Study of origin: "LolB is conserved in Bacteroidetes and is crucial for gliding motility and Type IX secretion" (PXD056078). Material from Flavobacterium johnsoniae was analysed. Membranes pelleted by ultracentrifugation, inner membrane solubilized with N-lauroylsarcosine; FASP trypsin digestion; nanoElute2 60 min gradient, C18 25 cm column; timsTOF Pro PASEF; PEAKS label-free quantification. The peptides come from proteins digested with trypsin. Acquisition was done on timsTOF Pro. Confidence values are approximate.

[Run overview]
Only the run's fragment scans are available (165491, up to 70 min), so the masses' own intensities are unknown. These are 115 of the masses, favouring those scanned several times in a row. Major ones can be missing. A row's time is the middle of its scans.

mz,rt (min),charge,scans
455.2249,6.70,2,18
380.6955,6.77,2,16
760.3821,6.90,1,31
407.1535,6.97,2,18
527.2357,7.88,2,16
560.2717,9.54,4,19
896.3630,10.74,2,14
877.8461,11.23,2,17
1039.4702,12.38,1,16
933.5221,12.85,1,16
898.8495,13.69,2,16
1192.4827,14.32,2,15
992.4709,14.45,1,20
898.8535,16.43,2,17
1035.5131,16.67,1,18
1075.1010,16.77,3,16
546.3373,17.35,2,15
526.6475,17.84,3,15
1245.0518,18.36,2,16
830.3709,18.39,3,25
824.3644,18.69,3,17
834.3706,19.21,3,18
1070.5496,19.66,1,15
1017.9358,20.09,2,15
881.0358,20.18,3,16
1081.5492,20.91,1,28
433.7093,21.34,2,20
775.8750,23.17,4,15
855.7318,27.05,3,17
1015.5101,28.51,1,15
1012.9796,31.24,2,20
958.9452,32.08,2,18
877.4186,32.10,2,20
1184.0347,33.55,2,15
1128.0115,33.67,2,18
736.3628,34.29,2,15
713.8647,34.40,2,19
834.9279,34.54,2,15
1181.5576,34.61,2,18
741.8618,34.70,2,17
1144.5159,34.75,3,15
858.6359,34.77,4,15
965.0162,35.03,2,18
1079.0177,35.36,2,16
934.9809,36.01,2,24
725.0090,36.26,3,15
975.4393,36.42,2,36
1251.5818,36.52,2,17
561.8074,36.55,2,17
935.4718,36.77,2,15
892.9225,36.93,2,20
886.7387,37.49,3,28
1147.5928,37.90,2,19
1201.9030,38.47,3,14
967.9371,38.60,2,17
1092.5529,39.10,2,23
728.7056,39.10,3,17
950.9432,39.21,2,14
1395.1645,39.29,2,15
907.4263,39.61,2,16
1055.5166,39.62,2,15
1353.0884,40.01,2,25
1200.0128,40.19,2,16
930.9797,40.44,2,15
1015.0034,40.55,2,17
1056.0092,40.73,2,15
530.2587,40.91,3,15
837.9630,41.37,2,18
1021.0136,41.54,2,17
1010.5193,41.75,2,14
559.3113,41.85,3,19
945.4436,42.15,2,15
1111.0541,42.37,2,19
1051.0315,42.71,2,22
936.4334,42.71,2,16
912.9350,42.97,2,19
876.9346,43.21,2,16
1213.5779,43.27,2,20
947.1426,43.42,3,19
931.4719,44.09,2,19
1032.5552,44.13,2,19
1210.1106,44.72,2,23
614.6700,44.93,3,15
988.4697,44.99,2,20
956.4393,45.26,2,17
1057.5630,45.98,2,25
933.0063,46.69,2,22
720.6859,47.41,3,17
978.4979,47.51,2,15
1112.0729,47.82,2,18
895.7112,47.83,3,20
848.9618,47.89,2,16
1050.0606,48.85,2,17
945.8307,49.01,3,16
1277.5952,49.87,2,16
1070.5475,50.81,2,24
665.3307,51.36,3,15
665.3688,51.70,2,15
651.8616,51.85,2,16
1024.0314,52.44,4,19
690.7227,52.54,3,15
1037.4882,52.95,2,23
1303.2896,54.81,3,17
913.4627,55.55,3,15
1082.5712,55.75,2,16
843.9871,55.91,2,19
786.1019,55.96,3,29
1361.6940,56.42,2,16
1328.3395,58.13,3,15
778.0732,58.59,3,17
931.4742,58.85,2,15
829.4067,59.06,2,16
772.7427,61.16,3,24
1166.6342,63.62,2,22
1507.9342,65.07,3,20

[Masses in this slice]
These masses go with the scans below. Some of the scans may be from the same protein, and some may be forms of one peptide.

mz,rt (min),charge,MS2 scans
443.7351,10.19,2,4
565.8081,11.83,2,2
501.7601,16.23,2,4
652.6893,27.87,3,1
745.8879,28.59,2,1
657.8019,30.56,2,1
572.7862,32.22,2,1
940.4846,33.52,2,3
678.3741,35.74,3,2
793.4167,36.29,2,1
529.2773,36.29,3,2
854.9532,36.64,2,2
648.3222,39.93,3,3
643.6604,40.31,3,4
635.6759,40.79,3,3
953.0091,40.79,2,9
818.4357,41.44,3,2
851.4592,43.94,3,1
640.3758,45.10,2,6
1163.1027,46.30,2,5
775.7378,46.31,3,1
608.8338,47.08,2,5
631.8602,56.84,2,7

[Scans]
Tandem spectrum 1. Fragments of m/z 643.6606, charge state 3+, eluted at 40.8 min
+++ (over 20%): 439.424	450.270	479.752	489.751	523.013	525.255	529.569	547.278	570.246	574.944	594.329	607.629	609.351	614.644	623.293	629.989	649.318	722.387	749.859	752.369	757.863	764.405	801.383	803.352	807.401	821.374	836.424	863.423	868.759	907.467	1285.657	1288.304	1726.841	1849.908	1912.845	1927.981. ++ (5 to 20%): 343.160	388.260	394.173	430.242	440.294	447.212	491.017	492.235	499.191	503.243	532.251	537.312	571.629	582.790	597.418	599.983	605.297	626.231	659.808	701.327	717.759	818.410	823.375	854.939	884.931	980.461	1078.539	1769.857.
Candidate sequences:
1. TTLVLDQNLANQGSFGVK with an aluminium ion in place of three protons (+23.958 Da); the site is not settled (0.90)
From: DUF3078 domain-containing protein (Fjoh_1522, A5FJS1)
Fragment matches: 450.270 (y4) | 537.312 (y5) | 594.329 (y6) | 649.318 (b6-H2O) | 701.327 (y13++) | 722.387 (y7) | 757.863 (y14++) | 807.401 (y15++) | 818.410 (y8-H2O) | 836.424 (y8) | 854.939 (y16-H2O++) | 907.467 (y9) | 1726.841 (y16)

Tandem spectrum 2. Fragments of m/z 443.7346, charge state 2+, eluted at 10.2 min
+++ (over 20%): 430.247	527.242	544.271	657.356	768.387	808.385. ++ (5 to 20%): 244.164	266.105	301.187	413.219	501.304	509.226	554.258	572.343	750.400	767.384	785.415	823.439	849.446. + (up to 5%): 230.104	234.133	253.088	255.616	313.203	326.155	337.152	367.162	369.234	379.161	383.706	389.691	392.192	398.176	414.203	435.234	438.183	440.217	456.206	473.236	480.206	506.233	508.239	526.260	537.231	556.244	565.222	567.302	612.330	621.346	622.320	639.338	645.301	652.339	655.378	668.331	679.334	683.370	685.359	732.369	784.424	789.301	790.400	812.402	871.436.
Candidate sequences:
1. TQINEGPK (0.99)
From: DUF3078 domain-containing protein (Fjoh_1522, A5FJS1)
Fragment matches: 244.164 (y2) | 301.187 (y3) | 440.217 (b4-NH3) | 526.260 (y5-H2O) | 527.242 (y5-NH3) | 544.271 (y5) | 657.356 (y6) | 768.387 (y7-NH3) | 785.415 (y7)

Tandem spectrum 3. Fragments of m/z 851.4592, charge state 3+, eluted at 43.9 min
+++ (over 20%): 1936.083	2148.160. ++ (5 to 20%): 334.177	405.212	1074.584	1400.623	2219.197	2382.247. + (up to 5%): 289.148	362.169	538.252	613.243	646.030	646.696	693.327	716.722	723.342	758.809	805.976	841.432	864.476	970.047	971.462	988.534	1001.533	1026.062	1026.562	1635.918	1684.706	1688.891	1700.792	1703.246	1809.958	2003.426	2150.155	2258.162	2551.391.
Candidate sequences:
1. AVYAPDPLDPTQQILIEEGQKVK (0.60)
From: DUF3078 domain-containing protein (Fjoh_1522, A5FJS1), if the peptide is right
Fragment matches: 334.177 (b3) | 405.212 (b4) | 538.252 (int. PDPLD) | 1026.062 (y18++) | 1074.584 (y19++) | 1936.083 (y17) | 2148.160 (y19) | 2219.197 (y20) | 2382.247 (y21)

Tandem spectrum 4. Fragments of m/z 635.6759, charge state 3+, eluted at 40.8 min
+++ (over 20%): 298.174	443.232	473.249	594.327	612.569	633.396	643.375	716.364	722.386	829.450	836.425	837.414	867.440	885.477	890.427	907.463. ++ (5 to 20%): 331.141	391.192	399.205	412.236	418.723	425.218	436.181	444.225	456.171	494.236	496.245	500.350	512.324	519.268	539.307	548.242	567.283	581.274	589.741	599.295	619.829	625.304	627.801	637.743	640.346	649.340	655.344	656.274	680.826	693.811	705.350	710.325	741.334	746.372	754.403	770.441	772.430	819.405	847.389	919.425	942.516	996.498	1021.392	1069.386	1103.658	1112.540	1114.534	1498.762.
Relative to scan 1, this peptide measures about 23.95 Da lighter. The peaks in common include that scan's y6, y7, y8 and y9.
Candidate sequences:
1. TTLVLDQNLANQGSFGVK (0.90)
From: DUF3078 domain-containing protein (Fjoh_1522, A5FJS1)
Fragment matches: 298.174 (b3-H2O) | 418.723 (y8++) | 594.327 (y6) | 643.375 (b6) | 680.826 (y13-NH3++) | 705.350 (y7-NH3) | 722.386 (y7) | 754.403 (b7-NH3) | 819.405 (y8-NH3) | 836.425 (y8) | 867.440 (b8-H2O) | 885.477 (b8) | 890.427 (y9-NH3) | 907.463 (y9)

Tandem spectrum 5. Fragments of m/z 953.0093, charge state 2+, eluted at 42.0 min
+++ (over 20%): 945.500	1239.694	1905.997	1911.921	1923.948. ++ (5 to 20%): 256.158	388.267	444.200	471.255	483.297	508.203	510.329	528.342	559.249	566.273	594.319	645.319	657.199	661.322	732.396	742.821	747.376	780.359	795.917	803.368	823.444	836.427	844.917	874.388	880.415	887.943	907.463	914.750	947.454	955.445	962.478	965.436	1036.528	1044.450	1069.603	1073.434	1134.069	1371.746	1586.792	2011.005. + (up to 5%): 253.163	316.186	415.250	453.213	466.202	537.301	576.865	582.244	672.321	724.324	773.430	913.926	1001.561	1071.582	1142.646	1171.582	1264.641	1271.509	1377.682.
The same neutral mass as scan 4, in a different charge state. The peaks in common include scan 4's y6, y8 and y9.
Candidate sequences:
1. TTLVLDQNLANQGSFGVK (0.90)
From: DUF3078 domain-containing protein (Fjoh_1522, A5FJS1)
Fragment matches: 316.186 (b3) | 415.250 (b4) | 510.329 (b5-H2O) | 528.342 (b5) | 537.301 (y5) | 594.319 (y6) | 836.427 (y8) | 907.463 (y9) | 1069.603 (b10) | 1377.682 (y13)

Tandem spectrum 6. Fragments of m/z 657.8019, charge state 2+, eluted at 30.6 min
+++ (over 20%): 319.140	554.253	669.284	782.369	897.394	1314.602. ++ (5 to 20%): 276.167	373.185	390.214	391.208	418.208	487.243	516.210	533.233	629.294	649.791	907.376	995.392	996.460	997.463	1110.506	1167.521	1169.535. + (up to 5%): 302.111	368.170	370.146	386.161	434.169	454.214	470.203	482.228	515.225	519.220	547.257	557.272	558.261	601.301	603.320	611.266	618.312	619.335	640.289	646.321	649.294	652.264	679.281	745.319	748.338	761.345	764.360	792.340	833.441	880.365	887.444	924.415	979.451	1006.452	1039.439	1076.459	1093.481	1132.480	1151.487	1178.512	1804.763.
Candidate sequences:
1. FGNVDIDYDTR (0.99)
From: DUF3078 domain-containing protein (Fjoh_1522, A5FJS1)
Fragment matches: 276.167 (y2) | 302.111 (b3-NH3) | 319.140 (b3) | 373.185 (y3-H2O) | 390.214 (a4) | 418.208 (b4) | 515.225 (b5-H2O) | 516.210 (b5-NH3) | 533.233 (b5) | 554.253 (y4) | 629.294 (b6-NH3) | 646.321 (b6) | 649.294 (precursor-NH3++) | 652.264 (y5-NH3) | 669.284 (y5) | 761.345 (b7) | 764.360 (y6-H2O) | 782.369 (y6) | 880.365 (y7-NH3) | 897.394 (y7) | 907.376 (b8-NH3) | 924.415 (b8) | 996.460 (y8) | 997.463 (y8 M+1) | 1039.439 (b9) | 1093.481 (y9-NH3) | 1110.506 (y9) | 1167.521 (y10) | 1314.602 (precursor)

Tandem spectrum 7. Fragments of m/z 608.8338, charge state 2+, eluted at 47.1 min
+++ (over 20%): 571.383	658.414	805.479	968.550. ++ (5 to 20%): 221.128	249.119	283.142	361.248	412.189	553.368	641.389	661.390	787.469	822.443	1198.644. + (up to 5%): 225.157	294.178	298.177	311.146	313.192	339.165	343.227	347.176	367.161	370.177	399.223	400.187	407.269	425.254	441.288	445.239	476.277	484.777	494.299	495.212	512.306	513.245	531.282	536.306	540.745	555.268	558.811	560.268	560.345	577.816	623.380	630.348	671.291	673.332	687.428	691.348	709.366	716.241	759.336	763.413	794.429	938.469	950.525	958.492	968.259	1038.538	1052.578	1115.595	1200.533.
Candidate sequences:
1. TFYFSPITLK (0.99)
From: DUF3078 domain-containing protein (Fjoh_1522, A5FJS1)
Fragment matches: 221.128 (a2) | 249.119 (b2) | 298.177 (int. SPI) | 361.248 (y3) | 399.223 (int. SPIT) | 412.189 (b3) | 484.777 (y8++) | 553.368 (y5-H2O) | 571.383 (y5) | 641.389 (y6-NH3) | 658.414 (y6) | 787.469 (y7-H2O) | 805.479 (y7) | 950.525 (y8-H2O) | 968.550 (y8) | 1115.595 (y9)

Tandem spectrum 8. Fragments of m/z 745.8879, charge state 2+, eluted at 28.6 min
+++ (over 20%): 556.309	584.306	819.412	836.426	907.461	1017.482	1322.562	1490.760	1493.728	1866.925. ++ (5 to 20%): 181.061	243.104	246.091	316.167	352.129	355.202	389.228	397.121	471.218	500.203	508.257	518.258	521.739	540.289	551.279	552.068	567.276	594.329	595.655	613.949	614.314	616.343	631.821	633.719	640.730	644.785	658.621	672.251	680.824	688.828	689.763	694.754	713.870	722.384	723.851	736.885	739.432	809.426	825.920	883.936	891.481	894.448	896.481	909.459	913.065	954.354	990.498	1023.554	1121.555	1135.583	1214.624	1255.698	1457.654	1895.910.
Relative to scan 5, this peptide measures about 414.24 Da lighter. The peaks in common include scan 5's y6, y8 and y9.
Candidate sequences:
1. LDQNLANQGSFGVK (0.90)
From: DUF3078 domain-containing protein (Fjoh_1522, A5FJS1)
Fragment matches: 471.218 (b4) | 556.309 (a5) | 567.276 (b5-NH3) | 584.306 (b5) | 594.329 (y6) | 631.821 (y12++) | 680.824 (y13-NH3++) | 722.384 (y7) | 736.885 (precursor-H2O++) | 819.412 (y8-NH3) | 836.426 (y8) | 907.461 (y9) | 1490.760 (precursor)

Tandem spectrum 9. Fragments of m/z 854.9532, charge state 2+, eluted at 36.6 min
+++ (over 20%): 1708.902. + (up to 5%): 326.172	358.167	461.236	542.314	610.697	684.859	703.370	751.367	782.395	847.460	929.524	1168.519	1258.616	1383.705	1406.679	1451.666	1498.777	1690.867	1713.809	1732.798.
Candidate sequences:
1. PLDPTQQILIEEGQK (0.85)
From: DUF3078 domain-containing protein (Fjoh_1522, A5FJS1)
Fragment matches: 326.172 (b3) | 461.236 (y4) | 703.370 (y6) | 929.524 (y8) | 1498.777 (y13)

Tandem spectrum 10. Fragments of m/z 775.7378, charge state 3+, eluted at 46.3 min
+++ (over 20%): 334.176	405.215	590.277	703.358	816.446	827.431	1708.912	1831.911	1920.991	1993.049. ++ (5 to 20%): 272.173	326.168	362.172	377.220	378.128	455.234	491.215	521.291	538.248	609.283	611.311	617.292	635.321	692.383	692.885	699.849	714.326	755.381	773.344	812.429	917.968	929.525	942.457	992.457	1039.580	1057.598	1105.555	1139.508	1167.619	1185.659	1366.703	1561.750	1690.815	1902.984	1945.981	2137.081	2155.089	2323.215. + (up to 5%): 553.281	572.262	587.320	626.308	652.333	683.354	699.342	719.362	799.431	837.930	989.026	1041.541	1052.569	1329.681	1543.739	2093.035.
Relative to scan 9, this peptide measures about 616.30 Da heavier. Recurring here: that scan's y6 and y8. Shifted by that mass: that scan's b3 to 942.457 (b9 here).
Candidate sequences:
1. AVYAPDPLDPTQQILIEEGQK (0.99)
From: DUF3078 domain-containing protein (Fjoh_1522, A5FJS1)
Fragment matches: 334.176 (b3) | 377.220 (a4) | 405.215 (b4) | 538.248 (int. PDPLD) | 572.262 (y5-H2O) | 590.277 (y5) | 617.292 (b6) | 652.333 (int. PLDPTQ) | 692.383 (y12++) | 703.358 (y6) | 799.431 (a8) | 816.446 (y7) | 827.431 (b8) | 929.525 (y8) | 942.457 (b9) | 1039.580 (y9-H2O) | 1057.598 (y9) | 1185.659 (y10) | 1708.912 (y15) | 1902.984 (y17-H2O) | 1920.991 (y17) | 2137.081 (y19-H2O) | 2155.089 (y19)

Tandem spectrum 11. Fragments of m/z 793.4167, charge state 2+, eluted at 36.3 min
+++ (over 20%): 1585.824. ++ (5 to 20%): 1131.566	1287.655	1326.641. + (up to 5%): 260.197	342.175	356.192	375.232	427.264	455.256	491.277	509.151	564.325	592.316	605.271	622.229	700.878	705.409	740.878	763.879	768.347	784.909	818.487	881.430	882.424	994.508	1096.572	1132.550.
Candidate sequences:
1. ANIGVHIIYDDDIK (0.50)
2. ANIGVHLIYDDDIK (0.50)
I/L variants: identical fragment masses.
From: DUF3078 domain-containing protein (Fjoh_1522, A5FJS1)
Fragment matches (top candidate): 260.197 (y2) | 356.192 (b4) | 427.264 (a5) | 455.256 (b5) | 491.277 (b9++) | 509.151 (int. YDDD) | 564.325 (a6) | 592.316 (b6) | 605.271 (y5) | 700.878 (y12++) | 705.409 (b7) | 768.347 (y6) | 784.909 (precursor-NH3++) | 818.487 (b8) | 881.430 (y7) | 994.508 (y8) | 1096.572 (b10) | 1131.566 (y9) | 1287.655 (y11) | 1326.641 (b12) | 1585.824 (precursor)

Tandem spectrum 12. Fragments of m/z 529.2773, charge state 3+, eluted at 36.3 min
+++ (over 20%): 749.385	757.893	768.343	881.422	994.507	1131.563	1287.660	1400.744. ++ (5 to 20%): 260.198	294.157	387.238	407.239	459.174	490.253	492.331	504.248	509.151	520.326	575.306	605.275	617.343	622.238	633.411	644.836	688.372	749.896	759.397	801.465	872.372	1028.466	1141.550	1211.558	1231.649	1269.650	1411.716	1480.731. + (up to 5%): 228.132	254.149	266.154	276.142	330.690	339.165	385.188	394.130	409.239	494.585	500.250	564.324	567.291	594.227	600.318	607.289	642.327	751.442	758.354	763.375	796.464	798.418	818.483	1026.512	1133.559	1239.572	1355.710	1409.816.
Candidate sequences:
1. ANIGVHIIYDDDIK (0.50)
2. ANIGVHLIYDDDIK (0.50)
I/L variants: identical fragment masses.
From: DUF3078 domain-containing protein (Fjoh_1522, A5FJS1)
Fragment matches (top candidate): 228.132 (int. NI) | 260.198 (y2) | 294.157 (int. GVH) | 339.165 (b4-NH3) | 407.239 (int. IGVH) | 459.174 (int. DDDI) | 490.253 (y4) | 509.151 (int. YDDD) | 605.275 (y5) | 688.372 (b7-NH3) | 749.385 (y13-NH3++) | 757.893 (y13++) | 768.343 (y6) | 801.465 (b8-NH3) | 818.483 (b8) | 881.422 (y7) | 994.507 (y8) | 1131.563 (y9) | 1269.650 (y11-H2O) | 1287.660 (y11) | 1400.744 (y12)

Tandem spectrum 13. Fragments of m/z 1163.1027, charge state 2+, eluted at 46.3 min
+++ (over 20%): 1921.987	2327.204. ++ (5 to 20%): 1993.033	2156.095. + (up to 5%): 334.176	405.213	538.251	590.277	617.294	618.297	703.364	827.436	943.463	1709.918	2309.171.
The same neutral mass as scan 10, at another charge and at about the same time. Recurring here: scan 10's b3, b4, b6, b8, y5 and y6.
Candidate sequences:
1. AVYAPDPLDPTQQILIEEGQK (0.90)
From: DUF3078 domain-containing protein (Fjoh_1522, A5FJS1)
Fragment matches: 334.176 (b3) | 405.213 (b4) | 590.277 (y5) | 617.294 (b6) | 703.364 (y6) | 827.436 (b8)

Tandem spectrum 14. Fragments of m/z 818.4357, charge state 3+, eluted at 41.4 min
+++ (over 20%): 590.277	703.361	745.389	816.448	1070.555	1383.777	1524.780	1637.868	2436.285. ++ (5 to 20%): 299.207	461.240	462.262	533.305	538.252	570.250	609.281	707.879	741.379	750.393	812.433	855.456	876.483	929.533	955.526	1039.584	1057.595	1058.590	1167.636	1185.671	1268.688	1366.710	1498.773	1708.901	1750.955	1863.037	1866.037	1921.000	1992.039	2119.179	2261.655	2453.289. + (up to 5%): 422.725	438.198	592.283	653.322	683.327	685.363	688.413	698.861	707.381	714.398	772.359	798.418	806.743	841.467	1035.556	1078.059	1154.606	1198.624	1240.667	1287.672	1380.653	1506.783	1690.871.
Relative to scan 10, this peptide measures about 128.09 Da heavier. Shared peaks include that scan's y5, y6, y7, y8, y9, y10, y15 and y17. Moved by the same mass: scan 10's b3 to 462.262 (b4 here), b4 to 533.305 (b5 here), b6 to 745.389 (b7 here), b8 to 955.526 (b9 here), b9 to 1070.555 (b10 here).
Candidate sequences:
1. KAVYAPDPLDPTQQILIEEGQK (0.99)
From: DUF3078 domain-containing protein (Fjoh_1522, A5FJS1)
Fragment matches: 299.207 (b3) | 461.240 (y4) | 462.262 (b4) | 533.305 (b5) | 538.252 (int. PDPLD) | 590.277 (y5) | 685.363 (y6-H2O) | 698.861 (b13++) | 703.361 (y6) | 741.379 (y13-NH3++) | 745.389 (b7) | 812.433 (precursor-H2O+++) | 816.448 (y7) | 929.533 (y8) | 955.526 (b9) | 1039.584 (y9-H2O) | 1057.595 (y9) | 1058.590 (y9 M+1) | 1070.555 (b10) | 1078.059 (y19++) | 1154.606 (y21-NH3++) | 1167.636 (y10-H2O) | 1185.671 (y10) | 1268.688 (y11-H2O) | 1366.710 (y12-NH3) | 1498.773 (y13) | 1506.783 (b14-H2O) | 1524.780 (b14) | 1637.868 (b15) | 1690.871 (y15-H2O) | 1708.901 (y15) | 1750.955 (b16) | 1921.000 (y17) | 1992.039 (y18) | 2453.289 (precursor)

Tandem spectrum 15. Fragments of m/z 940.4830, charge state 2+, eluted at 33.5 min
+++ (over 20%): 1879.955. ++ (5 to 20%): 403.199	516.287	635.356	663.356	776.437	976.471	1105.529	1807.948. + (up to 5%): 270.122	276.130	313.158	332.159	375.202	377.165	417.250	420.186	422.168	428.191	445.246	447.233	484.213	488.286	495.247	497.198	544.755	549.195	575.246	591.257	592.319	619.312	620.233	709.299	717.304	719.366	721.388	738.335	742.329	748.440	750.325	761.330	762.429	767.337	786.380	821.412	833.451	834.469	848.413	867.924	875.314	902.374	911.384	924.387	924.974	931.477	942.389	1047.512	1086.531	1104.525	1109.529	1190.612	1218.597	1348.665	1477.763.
Candidate sequences:
1. APAYIFLGAGAENSNKEK (0.90)
From: DUF3078 domain-containing protein (Fjoh_1522, A5FJS1)
Fragment matches: 375.202 (a4) | 403.199 (b4) | 488.286 (a5) | 516.287 (b5) | 635.356 (a6) | 663.356 (b6) | 719.366 (y6) | 748.440 (a7) | 776.437 (b7) | 833.451 (b8) | 848.413 (y7) | 931.477 (precursor-H2O++) | 976.471 (y9) | 1047.512 (y10) | 1086.531 (y11-H2O) | 1104.525 (y11) | 1477.763 (y14) | 1879.955 (precursor)

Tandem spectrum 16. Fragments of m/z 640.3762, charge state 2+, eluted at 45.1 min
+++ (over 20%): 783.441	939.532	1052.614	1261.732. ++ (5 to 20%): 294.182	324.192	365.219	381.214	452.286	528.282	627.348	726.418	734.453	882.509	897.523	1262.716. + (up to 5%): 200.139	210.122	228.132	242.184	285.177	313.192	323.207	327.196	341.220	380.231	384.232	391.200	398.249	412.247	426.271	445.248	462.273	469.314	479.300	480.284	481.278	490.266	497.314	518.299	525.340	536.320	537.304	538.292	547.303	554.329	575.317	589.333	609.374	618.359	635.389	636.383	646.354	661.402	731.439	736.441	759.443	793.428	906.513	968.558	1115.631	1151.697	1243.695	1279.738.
Candidate sequences:
1. QVLGVGVVYAFK (0.99)
From: DUF3078 domain-containing protein (Fjoh_1522, A5FJS1)
Fragment matches: 200.139 (a2) | 210.122 (b2-H2O) | 228.132 (b2) | 294.182 (y2) | 323.207 (b3-H2O) | 324.192 (b3-NH3) | 341.220 (b3) | 365.219 (y3) | 380.231 (b4-H2O) | 381.214 (b4-NH3) | 469.314 (a5) | 479.300 (b5-H2O) | 480.284 (b5-NH3) | 497.314 (b5) | 518.299 (y10-NH3++) | 528.282 (y4) | 536.320 (b6-H2O) | 537.304 (b6-NH3) | 554.329 (b6) | 627.348 (y5) | 635.389 (b7-H2O) | 726.418 (y6) | 734.453 (b8-H2O) | 783.441 (y7) | 882.509 (y8) | 897.523 (b9-H2O) | 939.532 (y9) | 968.558 (b10-H2O) | 1052.614 (y10) | 1115.631 (b11-H2O) | 1279.738 (precursor)

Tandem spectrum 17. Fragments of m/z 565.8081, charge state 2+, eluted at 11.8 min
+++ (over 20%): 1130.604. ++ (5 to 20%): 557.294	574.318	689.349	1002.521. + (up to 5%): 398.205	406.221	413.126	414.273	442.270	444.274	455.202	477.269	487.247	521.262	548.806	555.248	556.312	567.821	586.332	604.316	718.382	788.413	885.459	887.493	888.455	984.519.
Candidate sequences:
1. KDVVDPATGTK (0.99)
From: DUF3078 domain-containing protein (Fjoh_1522, A5FJS1)
Fragment matches: 414.273 (a4) | 442.270 (b4) | 477.269 (y5) | 556.312 (y6-H2O) | 557.294 (b5) | 574.318 (y6) | 689.349 (y7) | 788.413 (y8) | 887.493 (y9) | 984.519 (b10) | 1002.521 (y10) | 1130.604 (precursor)

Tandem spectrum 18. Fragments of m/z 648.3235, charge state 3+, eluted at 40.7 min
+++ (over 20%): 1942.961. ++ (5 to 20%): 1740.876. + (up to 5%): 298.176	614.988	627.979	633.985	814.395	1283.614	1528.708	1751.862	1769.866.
Candidate sequences:
1. TTLVLDQNLANQGSFGVK plus a calcium ion in place of two protons (+37.947 Da), site not determined (0.40)
From: DUF3078 domain-containing protein (Fjoh_1522, A5FJS1), if the peptide is right
Fragment matches: 298.176 (b3-H2O) | 814.395 (y15++) | 1528.708 (y14) | 1740.876 (y16) | 1942.961 (precursor)

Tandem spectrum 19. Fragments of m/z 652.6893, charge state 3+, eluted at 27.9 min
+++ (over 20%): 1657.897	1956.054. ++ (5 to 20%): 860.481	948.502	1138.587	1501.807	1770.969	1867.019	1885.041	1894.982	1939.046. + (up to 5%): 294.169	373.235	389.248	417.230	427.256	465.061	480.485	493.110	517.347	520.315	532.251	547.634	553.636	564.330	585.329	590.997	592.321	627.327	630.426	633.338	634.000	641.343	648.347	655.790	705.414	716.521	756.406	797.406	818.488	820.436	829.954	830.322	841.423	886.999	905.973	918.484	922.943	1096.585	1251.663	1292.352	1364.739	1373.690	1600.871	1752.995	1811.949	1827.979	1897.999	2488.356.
Candidate sequences:
1. ANIGVHIIYDDDIKNKK (0.50)
2. ANIGVHLIYDDDIKNKK (0.50)
I/L variants: identical fragment masses.
From: DUF3078 domain-containing protein (Fjoh_1522, A5FJS1)
Fragment matches (top candidate): 373.235 (y6++) | 389.248 (y3) | 517.347 (y4) | 564.330 (a6) | 590.997 (y15+++) | 592.321 (b6) | 630.426 (y5) | 705.414 (b7) | 818.488 (b8) | 820.436 (y14-H2O++) | 841.423 (b15++) | 860.481 (y7) | 1096.585 (b10) | 1138.587 (y9) | 1251.663 (y10) | 1364.739 (y11) | 1501.807 (y12) | 1600.871 (y13) | 1657.897 (y14) | 1752.995 (y15-H2O) | 1770.969 (y15) | 1867.019 (y16-H2O) | 1885.041 (y16) | 1956.054 (precursor)

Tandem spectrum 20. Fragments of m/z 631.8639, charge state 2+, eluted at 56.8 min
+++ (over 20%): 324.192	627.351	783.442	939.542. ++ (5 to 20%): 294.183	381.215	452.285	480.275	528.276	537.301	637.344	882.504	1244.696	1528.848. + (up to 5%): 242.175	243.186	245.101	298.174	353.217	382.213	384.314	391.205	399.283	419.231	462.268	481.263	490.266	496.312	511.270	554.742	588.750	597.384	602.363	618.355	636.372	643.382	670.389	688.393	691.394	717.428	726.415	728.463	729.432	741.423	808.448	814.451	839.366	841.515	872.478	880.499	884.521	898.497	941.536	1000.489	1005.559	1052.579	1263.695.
Relative to scan 16, this peptide measures about 17.02 Da lighter. The peaks in common include scan 16's y2, y4, y5, y6, y7, y8 and y9. Moved by the same mass: that scan's b3 to 324.192, b6 to 537.301.
Candidate sequences:
1. [-17.0265]-QVLGVGVVYAFK (0.99)
From: DUF3078 domain-containing protein (Fjoh_1522, A5FJS1)
Fragment matches: 294.183 (y2) | 324.192 (b3) | 353.217 (a4) | 381.215 (b4) | 419.231 (int. GVVY) | 452.285 (a5) | 462.268 (b5-H2O) | 480.275 (b5) | 528.276 (y4) | 537.301 (b6) | 618.355 (b7-H2O) | 627.351 (y5) | 636.372 (b7) | 717.428 (b8-H2O) | 726.415 (y6) | 783.442 (y7) | 880.499 (b9-H2O) | 882.504 (y8) | 898.497 (b9) | 939.542 (y9)

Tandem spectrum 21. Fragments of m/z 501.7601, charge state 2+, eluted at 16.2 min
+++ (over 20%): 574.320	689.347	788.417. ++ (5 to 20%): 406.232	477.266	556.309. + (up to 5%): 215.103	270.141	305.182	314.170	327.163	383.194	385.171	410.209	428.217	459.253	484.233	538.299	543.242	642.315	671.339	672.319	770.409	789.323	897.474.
Compared with scan 17, this peptide measures about 128.10 Da lighter. Recurring here: that scan's y5, y6, y7 and y8. Shifted by that mass: scan 17's b4 to 314.170 (b3 here).
Candidate sequences:
1. DVVDPATGTK (0.99)
From: DUF3078 domain-containing protein (Fjoh_1522, A5FJS1)
Fragment matches: 215.103 (b2) | 305.182 (y3) | 314.170 (b3) | 383.194 (int. VDPA) | 385.171 (int. DPAT) | 406.232 (y4) | 428.217 (int. PATGT) | 459.253 (y5-H2O) | 477.266 (y5) | 556.309 (y6-H2O) | 574.320 (y6) | 671.339 (y7-H2O) | 672.319 (y7-NH3) | 689.347 (y7) | 770.409 (y8-H2O) | 788.417 (y8)

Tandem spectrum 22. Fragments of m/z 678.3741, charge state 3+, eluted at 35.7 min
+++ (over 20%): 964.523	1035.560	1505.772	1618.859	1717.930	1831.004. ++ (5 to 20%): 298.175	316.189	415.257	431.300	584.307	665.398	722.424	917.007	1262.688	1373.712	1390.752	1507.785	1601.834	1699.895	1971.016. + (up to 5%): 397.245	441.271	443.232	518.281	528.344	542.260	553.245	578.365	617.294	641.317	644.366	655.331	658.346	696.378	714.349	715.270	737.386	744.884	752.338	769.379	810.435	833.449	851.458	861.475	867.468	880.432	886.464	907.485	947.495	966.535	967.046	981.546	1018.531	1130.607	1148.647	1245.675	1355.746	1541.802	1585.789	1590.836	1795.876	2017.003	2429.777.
Against scan 4, the neutral mass is about 128.09 Da heavier. Shifted by that mass: that scan's y6 to 722.424 (y7 here), y8 to 964.523 (y9 here), y9 to 1035.560 (y10 here).
Candidate sequences:
1. TTLVLDQNLANQGSFGVKK (0.99)
From: DUF3078 domain-containing protein (Fjoh_1522, A5FJS1)
Fragment matches: 298.175 (b3-H2O) | 316.189 (b3) | 397.245 (b4-H2O) | 415.257 (b4) | 431.300 (y4) | 441.271 (int. LVLD) | 518.281 (y10++) | 528.344 (b5) | 578.365 (y5) | 665.398 (y6) | 722.424 (y7) | 744.884 (y14-NH3++) | 833.449 (y8-NH3) | 867.468 (b8-H2O) | 907.485 (y17-NH3++) | 947.495 (y9-NH3) | 964.523 (y9) | 966.535 (y18++) | 1018.531 (y10-NH3) | 1035.560 (y10) | 1148.647 (y11) | 1245.675 (y12-NH3) | 1262.688 (y12) | 1373.712 (y13-NH3) | 1390.752 (y13) | 1505.772 (y14) | 1585.789 (b15-NH3) | 1601.834 (y15-NH3) | 1618.859 (y15) | 1699.895 (y16-H2O) | 1717.930 (y16) | 1831.004 (y17)

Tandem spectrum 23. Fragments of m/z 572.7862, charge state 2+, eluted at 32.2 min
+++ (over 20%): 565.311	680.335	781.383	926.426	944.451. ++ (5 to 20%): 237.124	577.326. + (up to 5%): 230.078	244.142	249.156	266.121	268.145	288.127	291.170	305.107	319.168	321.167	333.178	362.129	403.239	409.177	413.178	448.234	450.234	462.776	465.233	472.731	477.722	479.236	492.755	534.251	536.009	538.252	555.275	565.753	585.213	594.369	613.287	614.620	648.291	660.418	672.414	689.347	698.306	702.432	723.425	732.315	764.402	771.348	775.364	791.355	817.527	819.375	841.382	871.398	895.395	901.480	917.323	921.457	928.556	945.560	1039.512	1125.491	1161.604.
Candidate sequences:
1. SLYTDYLNR (0.98)
From: DUF3078 domain-containing protein (Fjoh_1522, A5FJS1)
Fragment matches: 465.233 (b4) | 472.731 (y7++) | 565.311 (y4) | 680.335 (y5) | 781.383 (y6) | 926.426 (y7-H2O) | 944.451 (y7) | 1039.512 (y8-H2O)

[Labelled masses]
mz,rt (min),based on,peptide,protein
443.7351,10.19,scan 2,TQINEGPK,DUF3078 domain-containing protein (A5FJS1)
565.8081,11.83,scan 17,KDVVDPATGTK,DUF3078 domain-containing protein (A5FJS1)
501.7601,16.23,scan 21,DVVDPATGTK,DUF3078 domain-containing protein (A5FJS1)
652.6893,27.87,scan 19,ANIGVHIIYDDDIKNKK (I or L uncertain),DUF3078 domain-containing protein (A5FJS1)
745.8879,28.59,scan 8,LDQNLANQGSFGVK,DUF3078 domain-containing protein (A5FJS1)
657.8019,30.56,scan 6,FGNVDIDYDTR,DUF3078 domain-containing protein (A5FJS1)
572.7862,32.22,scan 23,SLYTDYLNR,DUF3078 domain-containing protein (A5FJS1)
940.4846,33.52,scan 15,APAYIFLGAGAENSNKEK,DUF3078 domain-containing protein (A5FJS1)
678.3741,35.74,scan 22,TTLVLDQNLANQGSFGVKK,DUF3078 domain-containing protein (A5FJS1)
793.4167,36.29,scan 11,ANIGVHIIYDDDIK (I or L uncertain),DUF3078 domain-containing protein (A5FJS1)
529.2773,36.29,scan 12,ANIGVHIIYDDDIK (I or L uncertain),DUF3078 domain-containing protein (A5FJS1)
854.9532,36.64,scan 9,PLDPTQQILIEEGQK,DUF3078 domain-containing protein (A5FJS1)
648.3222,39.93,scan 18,TTLVLDQNLANQGSFGVK with a calcium ion in place of two protons (+37.947 Da) (unlocalised) (only a guess),"DUF3078 domain-containing protein (A5FJS1), if the peptide is right"
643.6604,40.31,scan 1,"TTLVLDQNLANQGSFGVK plus an aluminium ion in place of three protons (+23.958 Da), site not determined",DUF3078 domain-containing protein (A5FJS1)
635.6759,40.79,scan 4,TTLVLDQNLANQGSFGVK,DUF3078 domain-containing protein (A5FJS1)
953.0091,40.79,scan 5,TTLVLDQNLANQGSFGVK,DUF3078 domain-containing protein (A5FJS1)
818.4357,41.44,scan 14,KAVYAPDPLDPTQQILIEEGQK,DUF3078 domain-containing protein (A5FJS1)
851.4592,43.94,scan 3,AVYAPDPLDPTQQILIEEGQKVK (uncertain),"DUF3078 domain-containing protein (A5FJS1), if the peptide is right"
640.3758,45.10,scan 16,QVLGVGVVYAFK,DUF3078 domain-containing protein (A5FJS1)
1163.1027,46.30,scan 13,AVYAPDPLDPTQQILIEEGQK,DUF3078 domain-containing protein (A5FJS1)
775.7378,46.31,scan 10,AVYAPDPLDPTQQILIEEGQK,DUF3078 domain-containing protein (A5FJS1)
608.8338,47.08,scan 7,TFYFSPITLK,DUF3078 domain-containing protein (A5FJS1)
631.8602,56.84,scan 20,[-17.0265]-QVLGVGVVYAFK,DUF3078 domain-containing protein (A5FJS1)

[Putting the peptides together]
- Scans 1, 2, 4, 5, 6, 7, 8, 9, 10, 11, 12, 13, 14, 15, 16, 17, 19, 20, 21, 22 and 23: 16 peptides of DUF3078 domain-containing protein (Fjoh_1522, A5FJS1). These scans cover residues 156-173, 176-225, 253-272, 283-317 and 322-333 of its 333 residues. Scans 3 and 18 may belong here too.